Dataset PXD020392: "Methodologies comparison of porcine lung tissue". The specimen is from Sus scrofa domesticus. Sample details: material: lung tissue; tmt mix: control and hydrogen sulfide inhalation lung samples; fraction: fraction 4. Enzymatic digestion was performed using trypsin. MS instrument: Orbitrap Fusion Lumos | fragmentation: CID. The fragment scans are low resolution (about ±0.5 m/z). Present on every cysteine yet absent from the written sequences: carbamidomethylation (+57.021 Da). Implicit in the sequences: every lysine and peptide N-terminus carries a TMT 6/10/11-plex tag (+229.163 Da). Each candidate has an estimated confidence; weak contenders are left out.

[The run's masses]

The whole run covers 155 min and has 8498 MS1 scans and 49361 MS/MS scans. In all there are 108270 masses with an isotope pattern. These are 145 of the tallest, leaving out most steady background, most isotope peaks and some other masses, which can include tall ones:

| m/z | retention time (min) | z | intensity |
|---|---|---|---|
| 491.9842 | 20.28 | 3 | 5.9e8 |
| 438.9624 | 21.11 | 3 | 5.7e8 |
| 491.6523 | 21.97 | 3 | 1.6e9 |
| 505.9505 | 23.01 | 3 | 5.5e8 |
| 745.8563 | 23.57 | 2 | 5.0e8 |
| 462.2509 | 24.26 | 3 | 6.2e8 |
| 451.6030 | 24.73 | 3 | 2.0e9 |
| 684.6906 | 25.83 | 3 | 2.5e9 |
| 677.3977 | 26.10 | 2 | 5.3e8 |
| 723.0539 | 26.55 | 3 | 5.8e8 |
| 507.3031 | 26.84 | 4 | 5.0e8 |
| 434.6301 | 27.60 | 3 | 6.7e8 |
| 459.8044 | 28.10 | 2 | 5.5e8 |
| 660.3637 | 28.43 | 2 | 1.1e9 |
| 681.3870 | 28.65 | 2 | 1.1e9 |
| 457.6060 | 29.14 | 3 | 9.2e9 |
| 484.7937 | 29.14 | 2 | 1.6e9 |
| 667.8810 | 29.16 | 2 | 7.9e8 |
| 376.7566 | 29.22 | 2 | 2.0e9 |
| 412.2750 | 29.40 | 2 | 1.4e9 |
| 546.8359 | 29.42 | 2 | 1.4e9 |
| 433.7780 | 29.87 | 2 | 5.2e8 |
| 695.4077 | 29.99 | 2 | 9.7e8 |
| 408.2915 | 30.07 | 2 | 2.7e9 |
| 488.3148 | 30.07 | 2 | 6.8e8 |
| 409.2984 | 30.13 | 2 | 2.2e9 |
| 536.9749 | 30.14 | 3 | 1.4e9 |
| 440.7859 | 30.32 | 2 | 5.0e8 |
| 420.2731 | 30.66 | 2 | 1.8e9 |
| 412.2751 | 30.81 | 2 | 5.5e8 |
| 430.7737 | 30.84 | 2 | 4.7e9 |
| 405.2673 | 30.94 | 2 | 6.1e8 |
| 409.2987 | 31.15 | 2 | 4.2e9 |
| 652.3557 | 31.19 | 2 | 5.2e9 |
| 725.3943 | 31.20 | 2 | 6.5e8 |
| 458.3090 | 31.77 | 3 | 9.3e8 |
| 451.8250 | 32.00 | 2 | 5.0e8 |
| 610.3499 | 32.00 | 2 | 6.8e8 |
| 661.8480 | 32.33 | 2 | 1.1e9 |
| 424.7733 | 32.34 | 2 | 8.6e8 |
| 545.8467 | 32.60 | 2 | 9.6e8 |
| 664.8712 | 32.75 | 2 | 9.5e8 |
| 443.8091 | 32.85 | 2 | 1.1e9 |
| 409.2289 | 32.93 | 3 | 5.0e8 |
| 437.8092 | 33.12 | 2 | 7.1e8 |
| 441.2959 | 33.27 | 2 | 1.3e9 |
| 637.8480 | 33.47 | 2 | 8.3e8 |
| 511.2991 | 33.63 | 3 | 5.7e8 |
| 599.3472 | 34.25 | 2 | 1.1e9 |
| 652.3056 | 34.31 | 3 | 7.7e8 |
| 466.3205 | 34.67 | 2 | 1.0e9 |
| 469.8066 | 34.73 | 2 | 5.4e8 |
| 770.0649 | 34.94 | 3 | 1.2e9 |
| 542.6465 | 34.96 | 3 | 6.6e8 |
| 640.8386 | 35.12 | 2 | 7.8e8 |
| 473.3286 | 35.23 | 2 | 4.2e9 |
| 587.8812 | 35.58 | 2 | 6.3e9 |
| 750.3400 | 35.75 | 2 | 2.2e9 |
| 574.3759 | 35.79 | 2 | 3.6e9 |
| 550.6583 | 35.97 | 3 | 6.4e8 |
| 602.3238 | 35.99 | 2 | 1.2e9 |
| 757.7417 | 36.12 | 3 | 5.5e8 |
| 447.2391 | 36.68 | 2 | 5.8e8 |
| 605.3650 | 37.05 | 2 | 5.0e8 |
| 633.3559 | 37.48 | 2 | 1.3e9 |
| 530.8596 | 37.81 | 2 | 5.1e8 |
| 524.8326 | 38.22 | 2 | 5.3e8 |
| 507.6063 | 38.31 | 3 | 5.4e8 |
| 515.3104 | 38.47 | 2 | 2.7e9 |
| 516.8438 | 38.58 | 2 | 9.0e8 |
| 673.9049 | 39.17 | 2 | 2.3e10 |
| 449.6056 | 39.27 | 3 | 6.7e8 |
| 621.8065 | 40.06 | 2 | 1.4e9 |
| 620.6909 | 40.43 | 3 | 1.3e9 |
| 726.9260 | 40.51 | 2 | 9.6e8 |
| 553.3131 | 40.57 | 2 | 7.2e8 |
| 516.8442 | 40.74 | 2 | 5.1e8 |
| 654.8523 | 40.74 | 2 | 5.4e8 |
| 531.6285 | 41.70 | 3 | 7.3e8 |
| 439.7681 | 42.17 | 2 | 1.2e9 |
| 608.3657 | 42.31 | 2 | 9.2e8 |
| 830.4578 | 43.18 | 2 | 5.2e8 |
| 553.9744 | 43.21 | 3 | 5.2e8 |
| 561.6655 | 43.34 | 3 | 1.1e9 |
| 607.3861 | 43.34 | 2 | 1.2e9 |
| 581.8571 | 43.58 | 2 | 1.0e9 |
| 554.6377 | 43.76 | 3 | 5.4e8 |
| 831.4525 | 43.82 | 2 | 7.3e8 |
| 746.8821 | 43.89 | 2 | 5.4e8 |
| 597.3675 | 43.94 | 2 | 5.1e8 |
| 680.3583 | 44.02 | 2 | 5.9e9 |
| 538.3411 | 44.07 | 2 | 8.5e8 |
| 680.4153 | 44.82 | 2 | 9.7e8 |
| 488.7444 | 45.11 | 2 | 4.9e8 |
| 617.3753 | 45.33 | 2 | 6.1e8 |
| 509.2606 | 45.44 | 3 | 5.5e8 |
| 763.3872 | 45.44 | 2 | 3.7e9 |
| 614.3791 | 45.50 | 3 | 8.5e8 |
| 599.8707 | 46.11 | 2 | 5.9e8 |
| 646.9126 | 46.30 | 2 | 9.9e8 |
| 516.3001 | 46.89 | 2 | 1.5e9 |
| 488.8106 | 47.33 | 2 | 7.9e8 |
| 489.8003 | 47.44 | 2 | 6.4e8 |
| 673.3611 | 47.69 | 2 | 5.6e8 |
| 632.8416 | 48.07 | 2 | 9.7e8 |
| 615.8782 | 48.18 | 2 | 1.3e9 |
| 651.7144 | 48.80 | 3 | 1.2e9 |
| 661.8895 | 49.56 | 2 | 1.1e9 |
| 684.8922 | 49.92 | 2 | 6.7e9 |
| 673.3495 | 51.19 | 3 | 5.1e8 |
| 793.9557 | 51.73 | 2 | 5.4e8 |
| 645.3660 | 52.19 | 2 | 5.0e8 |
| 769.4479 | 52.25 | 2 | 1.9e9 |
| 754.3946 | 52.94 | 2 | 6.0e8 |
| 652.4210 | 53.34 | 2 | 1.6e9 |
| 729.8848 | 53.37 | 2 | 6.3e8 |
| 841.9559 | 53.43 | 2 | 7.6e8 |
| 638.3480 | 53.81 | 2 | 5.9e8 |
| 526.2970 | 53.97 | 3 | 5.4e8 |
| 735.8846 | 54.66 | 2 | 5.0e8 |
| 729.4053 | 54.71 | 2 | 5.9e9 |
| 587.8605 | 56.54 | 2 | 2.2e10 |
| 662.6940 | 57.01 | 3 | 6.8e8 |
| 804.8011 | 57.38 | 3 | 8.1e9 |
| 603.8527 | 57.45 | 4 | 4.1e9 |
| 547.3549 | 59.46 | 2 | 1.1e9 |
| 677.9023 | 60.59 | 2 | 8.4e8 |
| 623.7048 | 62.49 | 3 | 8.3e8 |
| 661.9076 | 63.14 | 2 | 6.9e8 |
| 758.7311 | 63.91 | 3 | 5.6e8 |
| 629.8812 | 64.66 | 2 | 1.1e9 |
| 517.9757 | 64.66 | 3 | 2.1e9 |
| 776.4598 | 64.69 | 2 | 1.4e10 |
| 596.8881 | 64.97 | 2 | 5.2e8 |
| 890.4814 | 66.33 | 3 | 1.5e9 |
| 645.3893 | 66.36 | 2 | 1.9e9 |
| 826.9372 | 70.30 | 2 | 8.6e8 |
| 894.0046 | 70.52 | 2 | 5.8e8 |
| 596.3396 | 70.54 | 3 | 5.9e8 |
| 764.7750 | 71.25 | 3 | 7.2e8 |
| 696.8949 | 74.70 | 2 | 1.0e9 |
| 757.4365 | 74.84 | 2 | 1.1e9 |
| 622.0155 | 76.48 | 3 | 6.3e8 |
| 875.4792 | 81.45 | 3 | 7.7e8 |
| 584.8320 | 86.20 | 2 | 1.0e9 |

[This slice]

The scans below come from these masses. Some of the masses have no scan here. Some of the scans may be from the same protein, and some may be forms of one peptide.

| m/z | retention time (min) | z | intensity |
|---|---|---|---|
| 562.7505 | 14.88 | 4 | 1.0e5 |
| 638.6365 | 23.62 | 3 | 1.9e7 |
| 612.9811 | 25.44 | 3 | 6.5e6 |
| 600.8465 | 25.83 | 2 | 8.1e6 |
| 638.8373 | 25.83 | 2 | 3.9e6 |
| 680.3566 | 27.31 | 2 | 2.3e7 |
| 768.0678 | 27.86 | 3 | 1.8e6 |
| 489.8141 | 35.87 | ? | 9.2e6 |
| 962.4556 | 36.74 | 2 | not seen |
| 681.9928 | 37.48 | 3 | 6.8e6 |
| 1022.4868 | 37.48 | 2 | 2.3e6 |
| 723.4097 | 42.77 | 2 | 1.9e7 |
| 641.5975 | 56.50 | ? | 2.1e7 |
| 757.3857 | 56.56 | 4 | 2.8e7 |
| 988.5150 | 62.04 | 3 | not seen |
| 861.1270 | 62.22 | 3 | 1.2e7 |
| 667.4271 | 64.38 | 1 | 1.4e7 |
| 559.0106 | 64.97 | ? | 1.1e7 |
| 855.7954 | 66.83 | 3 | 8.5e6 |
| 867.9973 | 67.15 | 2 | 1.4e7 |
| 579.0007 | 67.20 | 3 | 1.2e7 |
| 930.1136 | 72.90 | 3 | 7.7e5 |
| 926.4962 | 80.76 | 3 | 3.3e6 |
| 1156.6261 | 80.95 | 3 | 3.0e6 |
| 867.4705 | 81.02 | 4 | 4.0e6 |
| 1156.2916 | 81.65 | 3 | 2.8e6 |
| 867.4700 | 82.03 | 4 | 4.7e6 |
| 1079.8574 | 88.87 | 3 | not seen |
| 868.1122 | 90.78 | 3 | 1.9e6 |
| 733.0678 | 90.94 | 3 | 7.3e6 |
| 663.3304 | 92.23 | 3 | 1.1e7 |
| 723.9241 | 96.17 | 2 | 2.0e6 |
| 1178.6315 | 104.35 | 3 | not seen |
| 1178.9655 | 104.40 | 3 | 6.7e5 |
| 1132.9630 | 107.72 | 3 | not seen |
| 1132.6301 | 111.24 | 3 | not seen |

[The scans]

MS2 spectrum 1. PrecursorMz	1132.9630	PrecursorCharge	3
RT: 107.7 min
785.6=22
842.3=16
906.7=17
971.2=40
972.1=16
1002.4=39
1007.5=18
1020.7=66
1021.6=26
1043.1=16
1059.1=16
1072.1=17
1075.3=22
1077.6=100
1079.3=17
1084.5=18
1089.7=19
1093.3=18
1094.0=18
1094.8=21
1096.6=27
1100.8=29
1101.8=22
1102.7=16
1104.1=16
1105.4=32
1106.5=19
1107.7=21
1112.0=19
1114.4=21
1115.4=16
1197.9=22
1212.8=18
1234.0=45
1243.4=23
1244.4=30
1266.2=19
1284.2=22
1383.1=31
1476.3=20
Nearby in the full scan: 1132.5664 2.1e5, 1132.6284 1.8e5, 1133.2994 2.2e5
Shortlist:
#1 KLEEQLQGGQIEEVILQAENELSLAR as its M+1 isotope, 0.55
#2 another sequence or form, 0.45
Assigned peaks: 785.6 b10(2+) | 842.3 b11(2+) | 906.7 b12(2+) | 971.2 b13(2+) | 1002.4 y9 | 1020.7 b14(2+) | 1077.6 b15(2+) | 1197.9 b17(2+) | 1284.2 y23(2+) | 1476.3 b22(2+)

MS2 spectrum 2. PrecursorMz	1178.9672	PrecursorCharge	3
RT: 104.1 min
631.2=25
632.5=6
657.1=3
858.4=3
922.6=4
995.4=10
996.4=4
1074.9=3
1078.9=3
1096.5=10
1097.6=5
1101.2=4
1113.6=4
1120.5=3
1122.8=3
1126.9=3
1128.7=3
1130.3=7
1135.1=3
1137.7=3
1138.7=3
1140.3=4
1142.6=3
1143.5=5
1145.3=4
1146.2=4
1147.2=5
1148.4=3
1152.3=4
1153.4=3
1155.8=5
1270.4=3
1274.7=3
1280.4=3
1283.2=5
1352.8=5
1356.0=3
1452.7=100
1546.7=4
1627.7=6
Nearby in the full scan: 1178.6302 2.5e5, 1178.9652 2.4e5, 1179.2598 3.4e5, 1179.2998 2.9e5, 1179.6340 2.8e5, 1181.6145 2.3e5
Shortlist:
#1 VYGSFLVTPESGYNVSLLYDLENLPASK as its M+1 isotope, 0.55
#2 VYGSFLVTPESGYN(+0.98)VSLLYDLENLPASK, 0.05
#3 another sequence or form, 0.40
Deamidation and a 13C precursor both add about 1 Da.
Assigned peaks (top candidate): 631.2 y4 | 858.4 y6 | 995.4 b7 | 996.4 b7+i | 1096.5 b8 | 1097.6 b8+i | 1270.4 y21(2+) | 1452.7 b24(2+)

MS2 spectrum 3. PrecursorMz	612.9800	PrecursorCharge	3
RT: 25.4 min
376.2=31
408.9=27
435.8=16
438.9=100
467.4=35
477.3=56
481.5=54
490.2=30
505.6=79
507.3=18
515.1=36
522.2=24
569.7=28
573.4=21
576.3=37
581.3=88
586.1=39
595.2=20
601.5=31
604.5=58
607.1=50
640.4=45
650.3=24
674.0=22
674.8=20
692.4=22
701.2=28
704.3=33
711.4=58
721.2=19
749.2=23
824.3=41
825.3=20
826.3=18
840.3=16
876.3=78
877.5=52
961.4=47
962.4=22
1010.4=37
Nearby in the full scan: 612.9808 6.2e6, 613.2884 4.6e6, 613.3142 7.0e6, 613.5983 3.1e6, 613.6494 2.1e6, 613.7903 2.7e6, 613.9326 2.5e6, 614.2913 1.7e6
Shortlist:
#1 AYVTCHPSSDNK, 0.90
Assigned peaks: 376.2 y1 | 438.9 y6(2+) | 481.5 b6(2+) | 490.2 y2 | 507.3 y7(2+) | 573.4 b8(2+) | 607.1 prec-H2O(3+) | 692.4 y4 | 824.3 b5 | 825.3 b5+i | 876.3 y6 | 877.5 y6+i | 961.4 b6 | 962.4 b6+i

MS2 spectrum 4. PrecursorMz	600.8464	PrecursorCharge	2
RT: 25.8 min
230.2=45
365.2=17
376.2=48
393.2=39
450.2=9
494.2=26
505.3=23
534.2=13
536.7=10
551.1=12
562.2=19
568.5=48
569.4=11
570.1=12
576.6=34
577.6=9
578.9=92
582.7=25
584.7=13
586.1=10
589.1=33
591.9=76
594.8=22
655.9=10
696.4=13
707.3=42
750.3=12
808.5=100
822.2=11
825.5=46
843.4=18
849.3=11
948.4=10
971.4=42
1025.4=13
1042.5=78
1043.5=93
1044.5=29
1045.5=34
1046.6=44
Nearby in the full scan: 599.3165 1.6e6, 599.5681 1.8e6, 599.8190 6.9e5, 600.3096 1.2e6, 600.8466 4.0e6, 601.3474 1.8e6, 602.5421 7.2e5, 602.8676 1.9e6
Shortlist: none found

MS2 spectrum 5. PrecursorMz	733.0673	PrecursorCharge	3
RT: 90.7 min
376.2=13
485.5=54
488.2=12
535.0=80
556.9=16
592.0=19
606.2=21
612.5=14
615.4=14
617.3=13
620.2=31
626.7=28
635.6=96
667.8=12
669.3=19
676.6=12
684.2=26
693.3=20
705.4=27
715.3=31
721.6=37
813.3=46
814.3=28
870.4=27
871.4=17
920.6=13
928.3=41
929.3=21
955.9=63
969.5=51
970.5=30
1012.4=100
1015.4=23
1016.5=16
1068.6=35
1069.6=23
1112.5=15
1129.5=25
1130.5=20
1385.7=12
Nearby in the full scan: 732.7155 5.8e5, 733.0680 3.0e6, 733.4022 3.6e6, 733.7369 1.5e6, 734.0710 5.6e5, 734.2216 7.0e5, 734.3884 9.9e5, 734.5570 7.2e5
Shortlist:
#1 LGILDEVVNSDPVEEAIR, 0.99
Assigned peaks: 485.5 a3 or b7(2+) | 488.2 y4 | 535.0 b8(2+) | 592.0 b9(2+) | 617.3 y5 | 635.6 b10(2+) | 693.3 b11(2+) | 813.3 y7 | 814.3 y7+i | 870.4 b6 | 871.4 b6+i | 928.3 y8 | 929.3 y8+i | 955.9 b16(2+) | 969.5 b7 | 970.5 b7+i | 1012.4 b17(2+) | 1015.4 y9 | 1016.5 y9+i | 1068.6 b8 | 1069.6 b8+i | 1112.5 y10-NH3 | 1129.5 y10 | 1130.5 y10+i

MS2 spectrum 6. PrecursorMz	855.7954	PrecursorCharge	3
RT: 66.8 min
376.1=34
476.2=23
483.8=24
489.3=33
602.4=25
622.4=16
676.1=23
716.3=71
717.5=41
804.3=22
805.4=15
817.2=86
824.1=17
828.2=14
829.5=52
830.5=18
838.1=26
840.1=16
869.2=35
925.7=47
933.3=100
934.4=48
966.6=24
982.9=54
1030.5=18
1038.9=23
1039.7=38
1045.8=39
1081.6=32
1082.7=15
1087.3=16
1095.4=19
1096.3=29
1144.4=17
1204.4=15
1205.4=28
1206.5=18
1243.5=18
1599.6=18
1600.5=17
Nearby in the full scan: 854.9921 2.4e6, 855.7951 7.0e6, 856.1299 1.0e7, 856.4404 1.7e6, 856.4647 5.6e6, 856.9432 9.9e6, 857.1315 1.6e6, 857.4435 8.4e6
Shortlist:
#1 MDAEQEPNVQLDHLNLLK, 0.99
Assigned peaks: 376.1 y1 | 476.2 b2 | 483.8 y6(2+) | 489.3 y2 | 602.4 y3 | 622.4 b9(2+) | 676.1 b4 | 716.3 y4 | 717.5 y4+i | 804.3 b5 | 817.2 y12(2+) | 829.5 y5 | 830.5 y5+i | 869.2 b13(2+) | 925.7 b14(2+) | 933.3 b6 | 934.4 b6+i | 966.6 y6 | 982.9 b15(2+) | 1038.9 b16(2+) | 1045.8 y16(2+) | 1081.6 y7 | 1082.7 y7+i | 1095.4 b17(2+) | 1144.4 b8 | 1243.5 b9 | 1599.6 b12 | 1600.5 b12+i

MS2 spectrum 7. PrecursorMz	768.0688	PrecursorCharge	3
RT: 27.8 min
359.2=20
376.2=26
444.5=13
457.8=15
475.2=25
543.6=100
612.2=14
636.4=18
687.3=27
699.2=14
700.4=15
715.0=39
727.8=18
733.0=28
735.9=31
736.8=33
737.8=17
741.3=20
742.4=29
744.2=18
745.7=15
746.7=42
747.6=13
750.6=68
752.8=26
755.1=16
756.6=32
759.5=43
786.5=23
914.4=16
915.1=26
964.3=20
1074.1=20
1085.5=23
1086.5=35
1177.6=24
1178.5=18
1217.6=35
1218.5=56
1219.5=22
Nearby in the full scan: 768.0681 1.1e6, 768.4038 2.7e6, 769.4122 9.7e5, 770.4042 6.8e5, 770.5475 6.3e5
Shortlist:
#1 QEAESASVGEPTTSSHVK, 0.99
Assigned peaks: 359.2 y1-NH3 | 376.2 y1 | 444.5 y6(2+) | 475.2 y2 | 636.4 y10(2+) | 687.3 b4 | 699.2 b12-H2O(2+) or y4 | 786.5 y5 | 914.4 b16(2+) or b7-H2O | 1085.5 y8 | 1217.6 b10

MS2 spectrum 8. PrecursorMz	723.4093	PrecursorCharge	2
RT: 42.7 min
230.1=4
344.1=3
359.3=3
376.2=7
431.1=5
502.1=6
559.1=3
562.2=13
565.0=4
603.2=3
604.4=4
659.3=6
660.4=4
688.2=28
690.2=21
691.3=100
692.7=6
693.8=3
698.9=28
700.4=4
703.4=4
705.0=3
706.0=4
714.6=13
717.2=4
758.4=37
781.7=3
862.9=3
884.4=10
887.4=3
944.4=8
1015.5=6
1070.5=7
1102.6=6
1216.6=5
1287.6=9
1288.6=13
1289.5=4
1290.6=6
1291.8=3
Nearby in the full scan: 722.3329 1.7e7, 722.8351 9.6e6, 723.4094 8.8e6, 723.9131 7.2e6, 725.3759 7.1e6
Shortlist:
#1 NSAGEPVWK, 0.99
Assigned peaks: 344.1 b1 | 359.3 y1-NH3 | 376.2 y1 | 431.1 b2 | 502.1 b3 | 559.1 b4 | 562.2 y2 | 688.2 b5 | 714.6 prec-H2O(2+) | 758.4 y4 | 884.4 b7 | 887.4 y5 | 944.4 y6 | 1015.5 y7 | 1070.5 b8 | 1102.6 y8

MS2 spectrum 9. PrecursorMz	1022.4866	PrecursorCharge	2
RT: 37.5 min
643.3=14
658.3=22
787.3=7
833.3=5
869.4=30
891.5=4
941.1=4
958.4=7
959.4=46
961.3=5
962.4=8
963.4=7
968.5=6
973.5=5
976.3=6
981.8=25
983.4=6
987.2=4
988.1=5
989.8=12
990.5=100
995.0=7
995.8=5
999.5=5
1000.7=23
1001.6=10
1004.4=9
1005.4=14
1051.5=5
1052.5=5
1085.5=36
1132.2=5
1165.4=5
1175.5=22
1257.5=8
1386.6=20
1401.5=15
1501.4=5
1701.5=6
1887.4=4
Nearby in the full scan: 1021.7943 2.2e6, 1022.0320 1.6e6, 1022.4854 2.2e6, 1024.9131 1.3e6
Shortlist:
#1 LAEDEGDSEPEPVGQSR, 0.90
Assigned peaks: 643.3 y6 | 658.3 b4 | 787.3 b5 | 869.4 y8 | 959.4 b7 | 1085.5 y10 | 1175.5 b9 | 1257.5 y12 | 1386.6 y13 | 1401.5 b11

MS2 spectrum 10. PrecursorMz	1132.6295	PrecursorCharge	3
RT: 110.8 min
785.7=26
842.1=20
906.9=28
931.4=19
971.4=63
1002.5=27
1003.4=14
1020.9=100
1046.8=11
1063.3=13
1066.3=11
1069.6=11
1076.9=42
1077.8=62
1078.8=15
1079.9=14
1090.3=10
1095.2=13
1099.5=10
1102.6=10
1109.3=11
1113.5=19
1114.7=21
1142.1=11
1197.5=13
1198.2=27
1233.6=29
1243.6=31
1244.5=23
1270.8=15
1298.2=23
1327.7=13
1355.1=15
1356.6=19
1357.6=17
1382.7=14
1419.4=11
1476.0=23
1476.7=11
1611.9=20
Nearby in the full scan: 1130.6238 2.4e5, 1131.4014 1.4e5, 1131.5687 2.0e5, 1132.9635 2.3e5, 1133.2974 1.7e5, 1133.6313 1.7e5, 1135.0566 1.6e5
Shortlist:
#1 KLEEQLQGGQIEEVILQAENELSLAR, 0.99
Assigned peaks: 785.7 b10(2+) | 842.1 b11(2+) | 931.4 y8 | 971.4 b13(2+) | 1002.5 y9 | 1003.4 y9+i | 1020.9 b14(2+) | 1069.6 b5-NH3 | 1076.9 b15(2+) | 1099.5 y20(2+) | 1113.5 y10-NH3 | 1197.5 b17(2+) | 1233.6 b18(2+) | 1243.6 y11 | 1244.5 y11+i | 1298.2 b19(2+) | 1327.7 b7 | 1355.1 b20(2+) | 1356.6 y12 | 1357.6 y12+i | 1419.4 b21(2+) | 1476.0 b22(2+)

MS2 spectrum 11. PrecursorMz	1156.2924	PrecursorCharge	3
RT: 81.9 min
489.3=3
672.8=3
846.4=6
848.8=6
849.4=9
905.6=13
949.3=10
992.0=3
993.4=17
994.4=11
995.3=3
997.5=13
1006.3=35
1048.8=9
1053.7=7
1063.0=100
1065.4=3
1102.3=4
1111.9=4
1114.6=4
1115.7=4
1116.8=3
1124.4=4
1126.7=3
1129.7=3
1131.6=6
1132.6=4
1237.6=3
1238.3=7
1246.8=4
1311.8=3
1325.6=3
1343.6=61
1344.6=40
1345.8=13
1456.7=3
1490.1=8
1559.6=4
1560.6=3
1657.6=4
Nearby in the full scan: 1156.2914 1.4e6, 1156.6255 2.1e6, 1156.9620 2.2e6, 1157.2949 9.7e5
Shortlist:
#1 NFQNIFPPSATLHLSNIPPSISEEDLK, 0.90
Assigned peaks: 489.3 y2 | 846.4 b5 | 849.4 b13(2+) | 905.6 b14(2+) | 949.3 y6 | 993.4 b6 | 994.4 b6+i | 997.5 b16-NH3(2+) or b16-H2O(2+) | 1006.3 b16(2+) | 1063.0 b17(2+) | 1237.6 y21(2+) | 1325.6 y10-H2O | 1343.6 y10 | 1344.6 y10+i | 1456.7 y11 | 1559.6 b12 | 1560.6 b12+i | 1657.6 y13

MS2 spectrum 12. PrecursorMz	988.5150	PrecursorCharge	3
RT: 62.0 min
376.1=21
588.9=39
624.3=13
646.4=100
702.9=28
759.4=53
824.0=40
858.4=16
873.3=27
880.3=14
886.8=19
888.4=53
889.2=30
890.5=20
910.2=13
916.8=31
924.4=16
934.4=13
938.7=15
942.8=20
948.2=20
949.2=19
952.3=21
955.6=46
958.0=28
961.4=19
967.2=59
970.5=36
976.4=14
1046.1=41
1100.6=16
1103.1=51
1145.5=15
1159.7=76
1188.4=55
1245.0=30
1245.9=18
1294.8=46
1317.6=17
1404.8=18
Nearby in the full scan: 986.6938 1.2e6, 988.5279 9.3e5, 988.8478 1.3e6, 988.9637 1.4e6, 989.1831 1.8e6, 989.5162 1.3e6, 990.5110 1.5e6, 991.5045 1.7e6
Shortlist:
#1 EKEESDDILEEGEENLGNVK, 0.99
Assigned peaks: 376.1 y1 | 588.9 b6(2+) | 646.4 y4 | 702.9 b8(2+) | 759.4 y5 | 824.0 b10(2+) | 873.3 y6 | 888.4 b11(2+) | 916.8 b12(2+) | 952.3 y15(2+) | 1046.1 b14(2+) | 1103.1 b15(2+) | 1159.7 b16(2+) | 1188.4 y9 | 1245.0 b18(2+) | 1294.8 b19(2+) | 1317.6 y10 | 1404.8 b8

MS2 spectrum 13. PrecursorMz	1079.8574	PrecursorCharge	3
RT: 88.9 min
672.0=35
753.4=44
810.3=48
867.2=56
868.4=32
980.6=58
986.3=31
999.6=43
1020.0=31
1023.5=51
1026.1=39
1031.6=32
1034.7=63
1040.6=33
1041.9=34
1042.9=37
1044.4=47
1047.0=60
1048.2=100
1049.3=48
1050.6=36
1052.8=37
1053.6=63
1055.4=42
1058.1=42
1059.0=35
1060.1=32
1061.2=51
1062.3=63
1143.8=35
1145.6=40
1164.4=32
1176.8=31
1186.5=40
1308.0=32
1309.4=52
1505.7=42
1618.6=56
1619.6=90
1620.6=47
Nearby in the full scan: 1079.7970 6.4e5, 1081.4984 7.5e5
Shortlist:
#1 DVDVQIDQEAYLPEEIAGGVEIYN(+0.98)GDR, 0.50
#2 another sequence or form, 0.50
Assigned peaks: 810.3 y15(2+) | 867.2 y7 | 1023.5 y9 | 1044.4 b16(2+) | 1048.2 y19(2+) | 1186.5 b20(2+) | 1505.7 b11 | 1618.6 b12 | 1619.6 y15 | 1620.6 y15+i

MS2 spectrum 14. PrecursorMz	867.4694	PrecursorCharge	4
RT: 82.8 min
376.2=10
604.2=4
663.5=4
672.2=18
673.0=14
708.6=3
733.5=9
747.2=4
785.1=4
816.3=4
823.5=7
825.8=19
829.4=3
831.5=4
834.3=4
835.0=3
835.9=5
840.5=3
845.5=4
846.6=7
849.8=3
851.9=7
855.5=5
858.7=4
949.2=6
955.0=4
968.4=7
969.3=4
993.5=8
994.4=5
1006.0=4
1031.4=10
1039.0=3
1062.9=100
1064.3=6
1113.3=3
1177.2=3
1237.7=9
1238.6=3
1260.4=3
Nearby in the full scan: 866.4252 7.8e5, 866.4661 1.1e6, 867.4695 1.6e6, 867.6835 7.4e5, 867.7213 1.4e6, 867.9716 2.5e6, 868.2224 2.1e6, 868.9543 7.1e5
The same neutral mass as scan 11, at another charge. Shared peaks include that scan's b5, b6, b16(2+) and y21(2+).
Shortlist:
#1 NFQNIFPPSATLHLSNIPPSISEEDLK, 0.90
Assigned peaks: 376.2 y1 | 604.2 y3 | 672.2 y10(2+) | 733.5 y4 or b4 | 825.8 y21(3+) | 845.5 y5-NH3 | 846.6 b5 | 993.5 b6 | 994.4 b6+i | 1006.0 b16(2+) | 1062.9 b17(2+) or y7 | 1237.7 y21(2+)

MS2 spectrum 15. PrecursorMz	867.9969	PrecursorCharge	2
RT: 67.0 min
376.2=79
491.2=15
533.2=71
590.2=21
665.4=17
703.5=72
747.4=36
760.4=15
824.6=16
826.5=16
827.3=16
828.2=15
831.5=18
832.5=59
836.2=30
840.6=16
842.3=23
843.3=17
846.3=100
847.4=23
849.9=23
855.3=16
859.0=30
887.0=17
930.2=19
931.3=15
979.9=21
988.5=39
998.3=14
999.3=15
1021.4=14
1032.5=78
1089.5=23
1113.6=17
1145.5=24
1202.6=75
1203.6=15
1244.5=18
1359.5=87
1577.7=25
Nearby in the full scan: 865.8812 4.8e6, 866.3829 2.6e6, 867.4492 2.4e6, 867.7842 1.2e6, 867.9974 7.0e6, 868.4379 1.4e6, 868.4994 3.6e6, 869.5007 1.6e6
Shortlist:
#1 TSDLTLGDIVDK, 0.99
Assigned peaks: 376.2 y1 | 491.2 y2 | 533.2 b3 | 590.2 y3 | 703.5 y4 | 747.4 b5 | 842.3 b6-H2O | 859.0 prec-H2O(2+) | 988.5 y7 | 1032.5 b8 | 1089.5 y8 | 1145.5 b9 | 1202.6 y9 | 1203.6 y9+i | 1244.5 b10 | 1359.5 b11

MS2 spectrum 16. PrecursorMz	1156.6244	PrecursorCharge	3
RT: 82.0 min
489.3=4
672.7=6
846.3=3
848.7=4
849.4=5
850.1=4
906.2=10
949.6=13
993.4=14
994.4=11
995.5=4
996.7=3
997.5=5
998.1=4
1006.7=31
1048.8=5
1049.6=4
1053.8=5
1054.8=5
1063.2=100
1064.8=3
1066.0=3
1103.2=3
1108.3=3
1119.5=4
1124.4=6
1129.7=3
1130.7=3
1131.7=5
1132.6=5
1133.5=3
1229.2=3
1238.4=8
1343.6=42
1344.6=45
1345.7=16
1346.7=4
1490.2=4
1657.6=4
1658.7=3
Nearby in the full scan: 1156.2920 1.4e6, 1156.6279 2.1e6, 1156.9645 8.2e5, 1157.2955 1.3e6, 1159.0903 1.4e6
Shortlist:
#1 NFQNIFPPSATLHLSN(+0.98)IPPSISEEDLK, 0.45
#2 another sequence or form, 0.55
Assigned peaks: 489.3 y2 | 846.3 b5 | 849.4 b13(2+) | 993.4 b6 | 994.4 b6+i | 997.5 b16-H2O(2+) | 1006.7 b16(2+) | 1063.2 b17(2+) | 1229.2 y21-H2O(2+) | 1238.4 y21(2+) | 1343.6 y10 | 1490.2 b25(2+)

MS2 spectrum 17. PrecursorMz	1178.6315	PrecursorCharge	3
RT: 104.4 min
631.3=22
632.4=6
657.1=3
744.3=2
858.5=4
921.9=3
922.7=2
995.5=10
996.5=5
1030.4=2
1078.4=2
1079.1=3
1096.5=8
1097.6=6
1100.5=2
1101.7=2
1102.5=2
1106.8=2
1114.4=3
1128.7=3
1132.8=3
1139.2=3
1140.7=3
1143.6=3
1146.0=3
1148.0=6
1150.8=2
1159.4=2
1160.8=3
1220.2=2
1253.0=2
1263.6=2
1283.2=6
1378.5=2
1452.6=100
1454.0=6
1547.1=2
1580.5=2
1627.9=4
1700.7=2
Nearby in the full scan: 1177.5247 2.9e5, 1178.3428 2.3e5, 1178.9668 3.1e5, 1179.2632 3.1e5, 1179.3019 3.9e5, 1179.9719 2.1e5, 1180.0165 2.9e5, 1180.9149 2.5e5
Shortlist:
#1 VYGSFLVTPESGYNVSLLYDLENLPASK, 0.90
Assigned peaks: 631.3 y4 | 632.4 y4+i | 744.3 y5 | 858.5 y6 | 921.9 b15(2+) | 995.5 b7 | 996.5 b7+i | 1096.5 b8 | 1097.6 b8+i | 1100.5 y8 | 1106.8 y18(2+) | 1378.5 y10 | 1452.6 b24(2+)

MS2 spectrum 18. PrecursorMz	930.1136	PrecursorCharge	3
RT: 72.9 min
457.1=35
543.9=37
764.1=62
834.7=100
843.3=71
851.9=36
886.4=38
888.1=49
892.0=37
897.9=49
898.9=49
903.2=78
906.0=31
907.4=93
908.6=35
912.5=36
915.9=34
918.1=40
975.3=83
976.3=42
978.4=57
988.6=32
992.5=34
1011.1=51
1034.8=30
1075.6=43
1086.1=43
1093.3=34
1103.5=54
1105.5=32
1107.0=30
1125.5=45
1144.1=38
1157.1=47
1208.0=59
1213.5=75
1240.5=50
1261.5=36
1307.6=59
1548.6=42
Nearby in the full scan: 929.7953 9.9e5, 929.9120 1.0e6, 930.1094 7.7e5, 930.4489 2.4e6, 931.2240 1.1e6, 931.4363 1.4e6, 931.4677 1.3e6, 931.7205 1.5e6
Shortlist:
#1 FQEAEYQFFEHQSTWVQAQR, 0.90
Assigned peaks: 843.3 b11(2+) | 907.4 b12(2+) | 975.3 y8 | 976.3 y8+i | 978.4 y15(2+) | 1103.5 y9 | 1125.5 b7 | 1144.1 b16(2+) | 1208.0 b17(2+) | 1240.5 y10 | 1307.6 b19(2+) | 1548.6 b10

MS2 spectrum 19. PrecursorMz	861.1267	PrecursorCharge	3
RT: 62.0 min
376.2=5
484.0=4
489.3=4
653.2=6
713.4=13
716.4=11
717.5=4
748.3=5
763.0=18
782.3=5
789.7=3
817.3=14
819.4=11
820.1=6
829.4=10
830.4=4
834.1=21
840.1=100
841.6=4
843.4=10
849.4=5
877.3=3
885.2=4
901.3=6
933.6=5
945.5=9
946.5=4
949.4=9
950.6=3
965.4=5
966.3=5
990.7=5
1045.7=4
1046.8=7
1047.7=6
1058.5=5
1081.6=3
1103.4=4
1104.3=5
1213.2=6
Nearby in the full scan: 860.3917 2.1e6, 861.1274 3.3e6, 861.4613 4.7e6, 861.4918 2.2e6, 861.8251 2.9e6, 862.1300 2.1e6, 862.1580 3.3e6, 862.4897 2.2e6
Relative to scan 6, this peptide measures about 15.99 Da heavier. The peaks in common include scan 6's y1, y2, y4, y5, y7, y12(2+) and y16(2+). Moved by the same mass, divided by the ion's charge: that scan's b5 to 820.1, b6 to 949.4, b14(2+) to 933.6, b15(2+) to 990.7, b16(2+) to 1046.8.
Shortlist:
#1 M(+15.99)DAEQEPNVQLDHLNLLK, 0.99
Assigned peaks: 376.2 y1 | 489.3 y2 | 716.4 y4 | 717.5 y4+i | 817.3 y12(2+) | 820.1 b5 | 829.4 y5 | 830.4 y5+i | 933.6 b14(2+) | 945.5 y14(2+) | 949.4 b6 | 990.7 b15(2+) | 1045.7 y16(2+) | 1046.8 b16(2+) | 1081.6 y7

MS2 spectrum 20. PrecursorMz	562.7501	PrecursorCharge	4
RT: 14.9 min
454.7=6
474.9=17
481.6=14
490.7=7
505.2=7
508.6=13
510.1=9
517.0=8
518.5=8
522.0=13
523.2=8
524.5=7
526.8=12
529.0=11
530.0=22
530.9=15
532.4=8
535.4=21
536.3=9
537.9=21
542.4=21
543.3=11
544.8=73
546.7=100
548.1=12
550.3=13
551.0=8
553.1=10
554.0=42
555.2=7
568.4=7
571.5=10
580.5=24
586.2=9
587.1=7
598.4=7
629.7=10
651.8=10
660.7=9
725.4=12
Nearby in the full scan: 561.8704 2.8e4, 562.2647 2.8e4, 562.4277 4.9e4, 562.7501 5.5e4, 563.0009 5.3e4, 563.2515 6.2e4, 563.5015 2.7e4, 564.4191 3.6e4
Shortlist:
#1 ETHM(+15.99)M(+15.99)GNEEETESHGLR, 0.90
Assigned peaks: 474.9 b6(2+) | 725.4 b10(2+)

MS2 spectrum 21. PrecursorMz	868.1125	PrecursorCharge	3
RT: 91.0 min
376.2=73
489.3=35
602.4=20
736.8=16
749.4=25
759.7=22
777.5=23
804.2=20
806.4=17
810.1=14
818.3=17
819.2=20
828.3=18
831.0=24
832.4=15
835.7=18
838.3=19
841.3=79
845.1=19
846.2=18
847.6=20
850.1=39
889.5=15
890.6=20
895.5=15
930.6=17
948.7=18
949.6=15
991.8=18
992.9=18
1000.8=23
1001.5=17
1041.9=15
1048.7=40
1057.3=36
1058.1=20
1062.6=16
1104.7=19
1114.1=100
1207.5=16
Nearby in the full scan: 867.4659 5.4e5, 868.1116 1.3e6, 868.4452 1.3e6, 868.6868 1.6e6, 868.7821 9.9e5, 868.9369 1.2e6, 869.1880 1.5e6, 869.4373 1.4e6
Shortlist: no peptide assigned

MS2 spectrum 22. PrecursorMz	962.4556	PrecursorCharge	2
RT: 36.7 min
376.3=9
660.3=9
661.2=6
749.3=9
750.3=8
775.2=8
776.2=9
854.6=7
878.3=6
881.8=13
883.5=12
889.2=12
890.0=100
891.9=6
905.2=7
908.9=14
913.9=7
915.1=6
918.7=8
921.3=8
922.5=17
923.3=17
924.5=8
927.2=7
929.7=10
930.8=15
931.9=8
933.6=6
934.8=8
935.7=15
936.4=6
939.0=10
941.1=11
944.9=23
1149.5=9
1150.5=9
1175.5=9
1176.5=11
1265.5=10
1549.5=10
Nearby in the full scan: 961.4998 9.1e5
Shortlist:
#1 SVEDDEVGDEEDK, 0.90
Assigned peaks: 376.3 y1 | 660.3 b4 | 749.3 y4 | 775.2 b5 | 921.3 y6 | 1149.5 y8 | 1175.5 b9

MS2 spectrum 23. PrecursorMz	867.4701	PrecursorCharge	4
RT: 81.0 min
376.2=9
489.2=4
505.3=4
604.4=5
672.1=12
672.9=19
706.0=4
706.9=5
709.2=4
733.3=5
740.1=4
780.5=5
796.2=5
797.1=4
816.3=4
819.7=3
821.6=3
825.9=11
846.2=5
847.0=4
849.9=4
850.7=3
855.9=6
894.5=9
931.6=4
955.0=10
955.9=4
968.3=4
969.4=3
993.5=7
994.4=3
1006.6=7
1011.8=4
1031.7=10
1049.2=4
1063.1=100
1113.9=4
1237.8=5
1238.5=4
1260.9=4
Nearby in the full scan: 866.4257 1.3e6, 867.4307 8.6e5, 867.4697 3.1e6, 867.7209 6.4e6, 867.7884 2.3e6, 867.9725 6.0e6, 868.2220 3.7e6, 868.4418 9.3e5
The same precursor as scan 14, but 2 min earlier. Shared peaks include scan 14's b5, b6, y1, y3, y10(2+), y21(2+) and y21(3+).
Shortlist:
#1 NFQNIFPPSATLHLSNIPPSISEEDLK, 0.90
Assigned peaks: 376.2 y1 | 489.2 y2 | 604.4 y3 | 672.1 y10(2+) | 825.9 y21(3+) | 846.2 b5 | 847.0 b5+i | 955.0 y15(2+) | 993.5 b6 | 994.4 b6+i | 1237.8 y21(2+)

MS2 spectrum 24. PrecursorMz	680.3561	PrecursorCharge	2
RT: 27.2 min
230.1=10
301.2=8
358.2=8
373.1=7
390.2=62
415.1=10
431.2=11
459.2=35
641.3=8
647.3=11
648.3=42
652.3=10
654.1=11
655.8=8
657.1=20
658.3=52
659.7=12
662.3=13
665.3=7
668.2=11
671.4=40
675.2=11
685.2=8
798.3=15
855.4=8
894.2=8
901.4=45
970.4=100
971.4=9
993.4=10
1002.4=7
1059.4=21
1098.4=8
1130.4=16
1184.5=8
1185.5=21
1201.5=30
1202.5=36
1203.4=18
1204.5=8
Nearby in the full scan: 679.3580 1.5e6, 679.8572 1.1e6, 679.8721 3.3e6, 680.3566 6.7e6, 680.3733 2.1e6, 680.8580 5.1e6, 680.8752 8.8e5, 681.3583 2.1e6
Shortlist:
#1 AGTPELGDQSR, 0.99
Assigned peaks: 301.2 b1 | 358.2 b2 | 373.1 y3-NH3 | 390.2 y3 | 431.2 a3 | 459.2 b3 | 671.4 prec-H2O(2+) | 675.2 y6 | 685.2 b5 | 798.3 b6 | 855.4 b7 | 901.4 y8 | 970.4 b8 | 971.4 b8+i | 1002.4 y9 | 1059.4 y10 | 1098.4 b9 | 1185.5 b10

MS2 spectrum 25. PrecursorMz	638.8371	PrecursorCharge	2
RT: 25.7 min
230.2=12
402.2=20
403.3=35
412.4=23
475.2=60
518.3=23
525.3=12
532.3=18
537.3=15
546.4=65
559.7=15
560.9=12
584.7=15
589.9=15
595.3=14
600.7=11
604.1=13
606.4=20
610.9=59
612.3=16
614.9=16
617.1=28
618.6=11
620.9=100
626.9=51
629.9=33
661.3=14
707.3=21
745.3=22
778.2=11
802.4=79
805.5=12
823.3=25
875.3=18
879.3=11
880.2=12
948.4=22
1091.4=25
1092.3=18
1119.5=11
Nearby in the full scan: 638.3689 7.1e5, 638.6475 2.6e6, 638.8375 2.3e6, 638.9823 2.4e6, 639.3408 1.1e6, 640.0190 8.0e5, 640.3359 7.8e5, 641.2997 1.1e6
Shortlist:
#1 GDLTADTAQR, 0.50
#2 another sequence or form, 0.50
Assigned peaks: 402.2 b2 | 475.2 y4 | 629.9 prec-H2O(2+) | 661.3 y6 | 745.3 y7-NH3 | 802.4 b6 | 875.3 y8

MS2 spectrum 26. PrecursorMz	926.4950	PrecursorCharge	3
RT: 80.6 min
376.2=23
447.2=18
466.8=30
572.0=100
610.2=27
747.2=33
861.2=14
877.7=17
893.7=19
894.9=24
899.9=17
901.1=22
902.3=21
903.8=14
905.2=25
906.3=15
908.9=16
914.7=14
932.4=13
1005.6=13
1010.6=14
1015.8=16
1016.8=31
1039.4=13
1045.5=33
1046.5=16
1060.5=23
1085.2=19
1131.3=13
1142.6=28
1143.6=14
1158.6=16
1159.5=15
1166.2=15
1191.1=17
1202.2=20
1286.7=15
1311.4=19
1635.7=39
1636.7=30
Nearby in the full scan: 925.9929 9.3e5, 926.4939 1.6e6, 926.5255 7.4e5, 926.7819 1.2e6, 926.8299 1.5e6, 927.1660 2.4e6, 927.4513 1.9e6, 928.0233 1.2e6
Shortlist:
#1 NNQFQALLQYADPLNAHYAK, 0.99
Assigned peaks: 376.2 y1 | 447.2 y2 | 466.8 y6(2+) or b6(2+) | 572.0 y8(2+) | 610.2 y3 | 747.2 y4 | 932.4 y6 or b6 | 1045.5 y7 or b7 | 1142.6 y8 | 1143.6 y8+i | 1158.6 b8 | 1159.5 b8+i | 1166.2 b18(2+) | 1286.7 b9 | 1635.7 b12 | 1636.7 b12+i

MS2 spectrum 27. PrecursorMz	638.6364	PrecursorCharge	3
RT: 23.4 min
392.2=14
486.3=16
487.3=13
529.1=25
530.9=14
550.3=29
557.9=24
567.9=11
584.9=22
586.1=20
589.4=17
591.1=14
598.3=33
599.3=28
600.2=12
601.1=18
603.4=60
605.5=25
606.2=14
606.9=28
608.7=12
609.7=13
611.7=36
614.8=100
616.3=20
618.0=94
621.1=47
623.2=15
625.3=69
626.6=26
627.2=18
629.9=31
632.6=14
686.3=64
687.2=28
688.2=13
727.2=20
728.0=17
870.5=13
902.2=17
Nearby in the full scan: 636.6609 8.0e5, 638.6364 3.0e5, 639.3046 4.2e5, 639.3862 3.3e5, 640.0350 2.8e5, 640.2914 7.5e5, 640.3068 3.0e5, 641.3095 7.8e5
Shortlist:
#1 AGQLSPGTAEEDHGCR, 0.99
Assigned peaks: 392.2 y3 | 486.3 b3 | 529.1 y4 | 614.8 y11(2+) | 632.6 prec-H2O(3+) | 686.3 b5 | 687.2 b5+i | 870.5 b15(2+) | 902.2 y7

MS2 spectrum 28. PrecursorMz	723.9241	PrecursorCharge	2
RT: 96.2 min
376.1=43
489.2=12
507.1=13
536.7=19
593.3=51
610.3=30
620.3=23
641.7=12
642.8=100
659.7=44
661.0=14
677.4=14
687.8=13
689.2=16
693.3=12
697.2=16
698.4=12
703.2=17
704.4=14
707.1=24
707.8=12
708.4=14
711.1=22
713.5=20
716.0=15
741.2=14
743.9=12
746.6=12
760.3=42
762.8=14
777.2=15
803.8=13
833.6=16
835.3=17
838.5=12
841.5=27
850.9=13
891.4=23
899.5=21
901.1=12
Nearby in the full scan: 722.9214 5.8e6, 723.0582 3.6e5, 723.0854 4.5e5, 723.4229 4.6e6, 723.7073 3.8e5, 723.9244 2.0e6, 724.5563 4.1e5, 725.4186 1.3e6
Shortlist: no peptide assigned

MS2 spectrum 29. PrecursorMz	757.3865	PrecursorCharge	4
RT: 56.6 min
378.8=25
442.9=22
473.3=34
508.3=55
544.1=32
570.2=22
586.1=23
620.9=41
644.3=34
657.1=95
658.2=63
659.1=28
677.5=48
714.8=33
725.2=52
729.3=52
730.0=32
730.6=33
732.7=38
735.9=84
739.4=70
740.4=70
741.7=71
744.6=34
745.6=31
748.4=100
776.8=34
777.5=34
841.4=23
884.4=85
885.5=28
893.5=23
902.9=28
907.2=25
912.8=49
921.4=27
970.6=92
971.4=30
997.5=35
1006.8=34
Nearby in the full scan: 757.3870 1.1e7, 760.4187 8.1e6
Shortlist:
#1 ENALVQMADGSQAQLAM(+15.99)SHLN(+0.98)GHK as its M+1 isotope, 0.30
#2 another sequence or form, 0.70
Assigned peaks: 378.8 b5(2+) | 442.9 b6(2+) | 473.3 b2 | 544.1 b3 | 570.2 y3 | 657.1 b4 | 714.8 y18(3+) | 776.8 y12(2+) | 841.4 y13(2+) | 884.4 b6 or y14(2+) | 893.5 b15(2+) | 912.8 y15(2+) | 970.6 y16(2+)

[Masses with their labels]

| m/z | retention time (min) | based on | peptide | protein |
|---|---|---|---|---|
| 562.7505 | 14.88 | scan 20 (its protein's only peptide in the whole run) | ETHM(+15.99)M(+15.99)GNEEETESHGLR | Bifunctional lysine-specific demethylase and histidyl-hydroxylase (A0A8D1T953) (rests on one peptide) |
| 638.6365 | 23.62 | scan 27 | AGQLSPGTAEEDHGCR | C-type mannose receptor 2 (A0A480IPG1) |
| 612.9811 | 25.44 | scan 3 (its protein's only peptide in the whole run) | AYVTCHPSSDNK | Ig-like domain-containing protein (A0A8D0Z9H4) (rests on one peptide) |
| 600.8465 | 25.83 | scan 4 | no label | - |
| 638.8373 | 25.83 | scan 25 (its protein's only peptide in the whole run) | GDLTADTAQR (uncertain) | CAMLG, if the peptide is right (rests on one peptide) |
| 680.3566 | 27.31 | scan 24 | AGTPELGDQSR | C-type mannose receptor 2 (A0A480IPG1) |
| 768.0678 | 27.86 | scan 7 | QEAESASVGEPTTSSHVK | CRYBG3 |
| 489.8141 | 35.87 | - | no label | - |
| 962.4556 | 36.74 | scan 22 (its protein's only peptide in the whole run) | SVEDDEVGDEEDK | RSKR (rests on one peptide) |
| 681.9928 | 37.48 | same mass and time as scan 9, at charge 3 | LAEDEGDSEPEPVGQSR | Tyrosine-protein kinase BAZ1B (A0A8D0QHD3) |
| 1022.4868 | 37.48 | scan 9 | LAEDEGDSEPEPVGQSR | Tyrosine-protein kinase BAZ1B (A0A8D0QHD3) |
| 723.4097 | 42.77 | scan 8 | NSAGEPVWK | SCFD1 |
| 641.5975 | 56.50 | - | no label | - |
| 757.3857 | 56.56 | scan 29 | ENALVQMADGSQAQLAM(+15.99)SHLN(+0.98)GHK as its M+1 isotope (only a guess) | PTBP1, if the peptide is right |
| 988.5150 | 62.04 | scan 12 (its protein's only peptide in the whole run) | EKEESDDILEEGEENLGNVK | tRNA (guanine(27)-N(2))-dimethyltransferase (A0A8D0ZG80) (rests on one peptide) |
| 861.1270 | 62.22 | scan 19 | M(+15.99)DAEQEPNVQLDHLNLLK | NUCB1 |
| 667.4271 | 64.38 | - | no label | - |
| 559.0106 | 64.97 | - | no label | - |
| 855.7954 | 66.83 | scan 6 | MDAEQEPNVQLDHLNLLK | NUCB1 |
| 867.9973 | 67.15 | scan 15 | TSDLTLGDIVDK | EHHADH |
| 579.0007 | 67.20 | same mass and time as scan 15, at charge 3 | TSDLTLGDIVDK | EHHADH |
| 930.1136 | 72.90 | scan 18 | FQEAEYQFFEHQSTWVQAQR | C-type mannose receptor 2 (A0A480IPG1) |
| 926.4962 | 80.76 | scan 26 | NNQFQALLQYADPLNAHYAK | a variant or close relative of PTBP1 |
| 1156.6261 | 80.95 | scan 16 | NFQNIFPPSATLHLSN(+0.98)IPPSISEEDLK (only a guess) | PTBP1, if the peptide is right |
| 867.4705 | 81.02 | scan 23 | NFQNIFPPSATLHLSNIPPSISEEDLK | PTBP1 |
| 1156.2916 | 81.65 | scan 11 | NFQNIFPPSATLHLSNIPPSISEEDLK | PTBP1 |
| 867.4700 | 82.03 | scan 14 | NFQNIFPPSATLHLSNIPPSISEEDLK | PTBP1 |
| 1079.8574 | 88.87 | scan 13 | DVDVQIDQEAYLPEEIAGGVEIYN(+0.98)GDR (uncertain) | ATP6V1E1, if the peptide is right |
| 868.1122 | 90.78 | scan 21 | no label | - |
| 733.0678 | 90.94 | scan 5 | LGILDEVVNSDPVEEAIR | EHHADH |
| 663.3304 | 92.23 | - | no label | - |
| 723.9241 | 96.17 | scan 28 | no label | - |
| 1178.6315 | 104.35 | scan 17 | VYGSFLVTPESGYNVSLLYDLENLPASK | ARPC2 |
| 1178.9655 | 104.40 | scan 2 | VYGSFLVTPESGYNVSLLYDLENLPASK as its M+1 isotope (uncertain) | ARPC2, if the peptide is right |
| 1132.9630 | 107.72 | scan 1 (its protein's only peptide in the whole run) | KLEEQLQGGQIEEVILQAENELSLAR as its M+1 isotope (uncertain) | NADH dehydrogenase [ubiquinone] 1 alpha subcomplex subunit 5 (A0A8D0XSP9), if the peptide is right (rests on one peptide) |
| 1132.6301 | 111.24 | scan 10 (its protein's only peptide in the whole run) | KLEEQLQGGQIEEVILQAENELSLAR | NADH dehydrogenase [ubiquinone] 1 alpha subcomplex subunit 5 (A0A8D0XSP9) (rests on one peptide) |

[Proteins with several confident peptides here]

- Scans 5 and 15: 2 peptides of Peroxisomal bifunctional enzyme (EHHADH, A0A8D1PFI4). These scans cover residues 79-90 and 174-191 of its 731 residues.
- Scans 11, 14, 23 and 26: 2 peptides of Polypyrimidine tract-binding protein 1 (PTBP1, Q29099) or of its close relatives. Scans 16 and 29 may belong here too.
- Scans 18, 24 and 27: 3 peptides of C-type mannose receptor 2 (A0A480IPG1). These scans cover residues 150-160, 513-528 and 839-858 of its 1485 residues.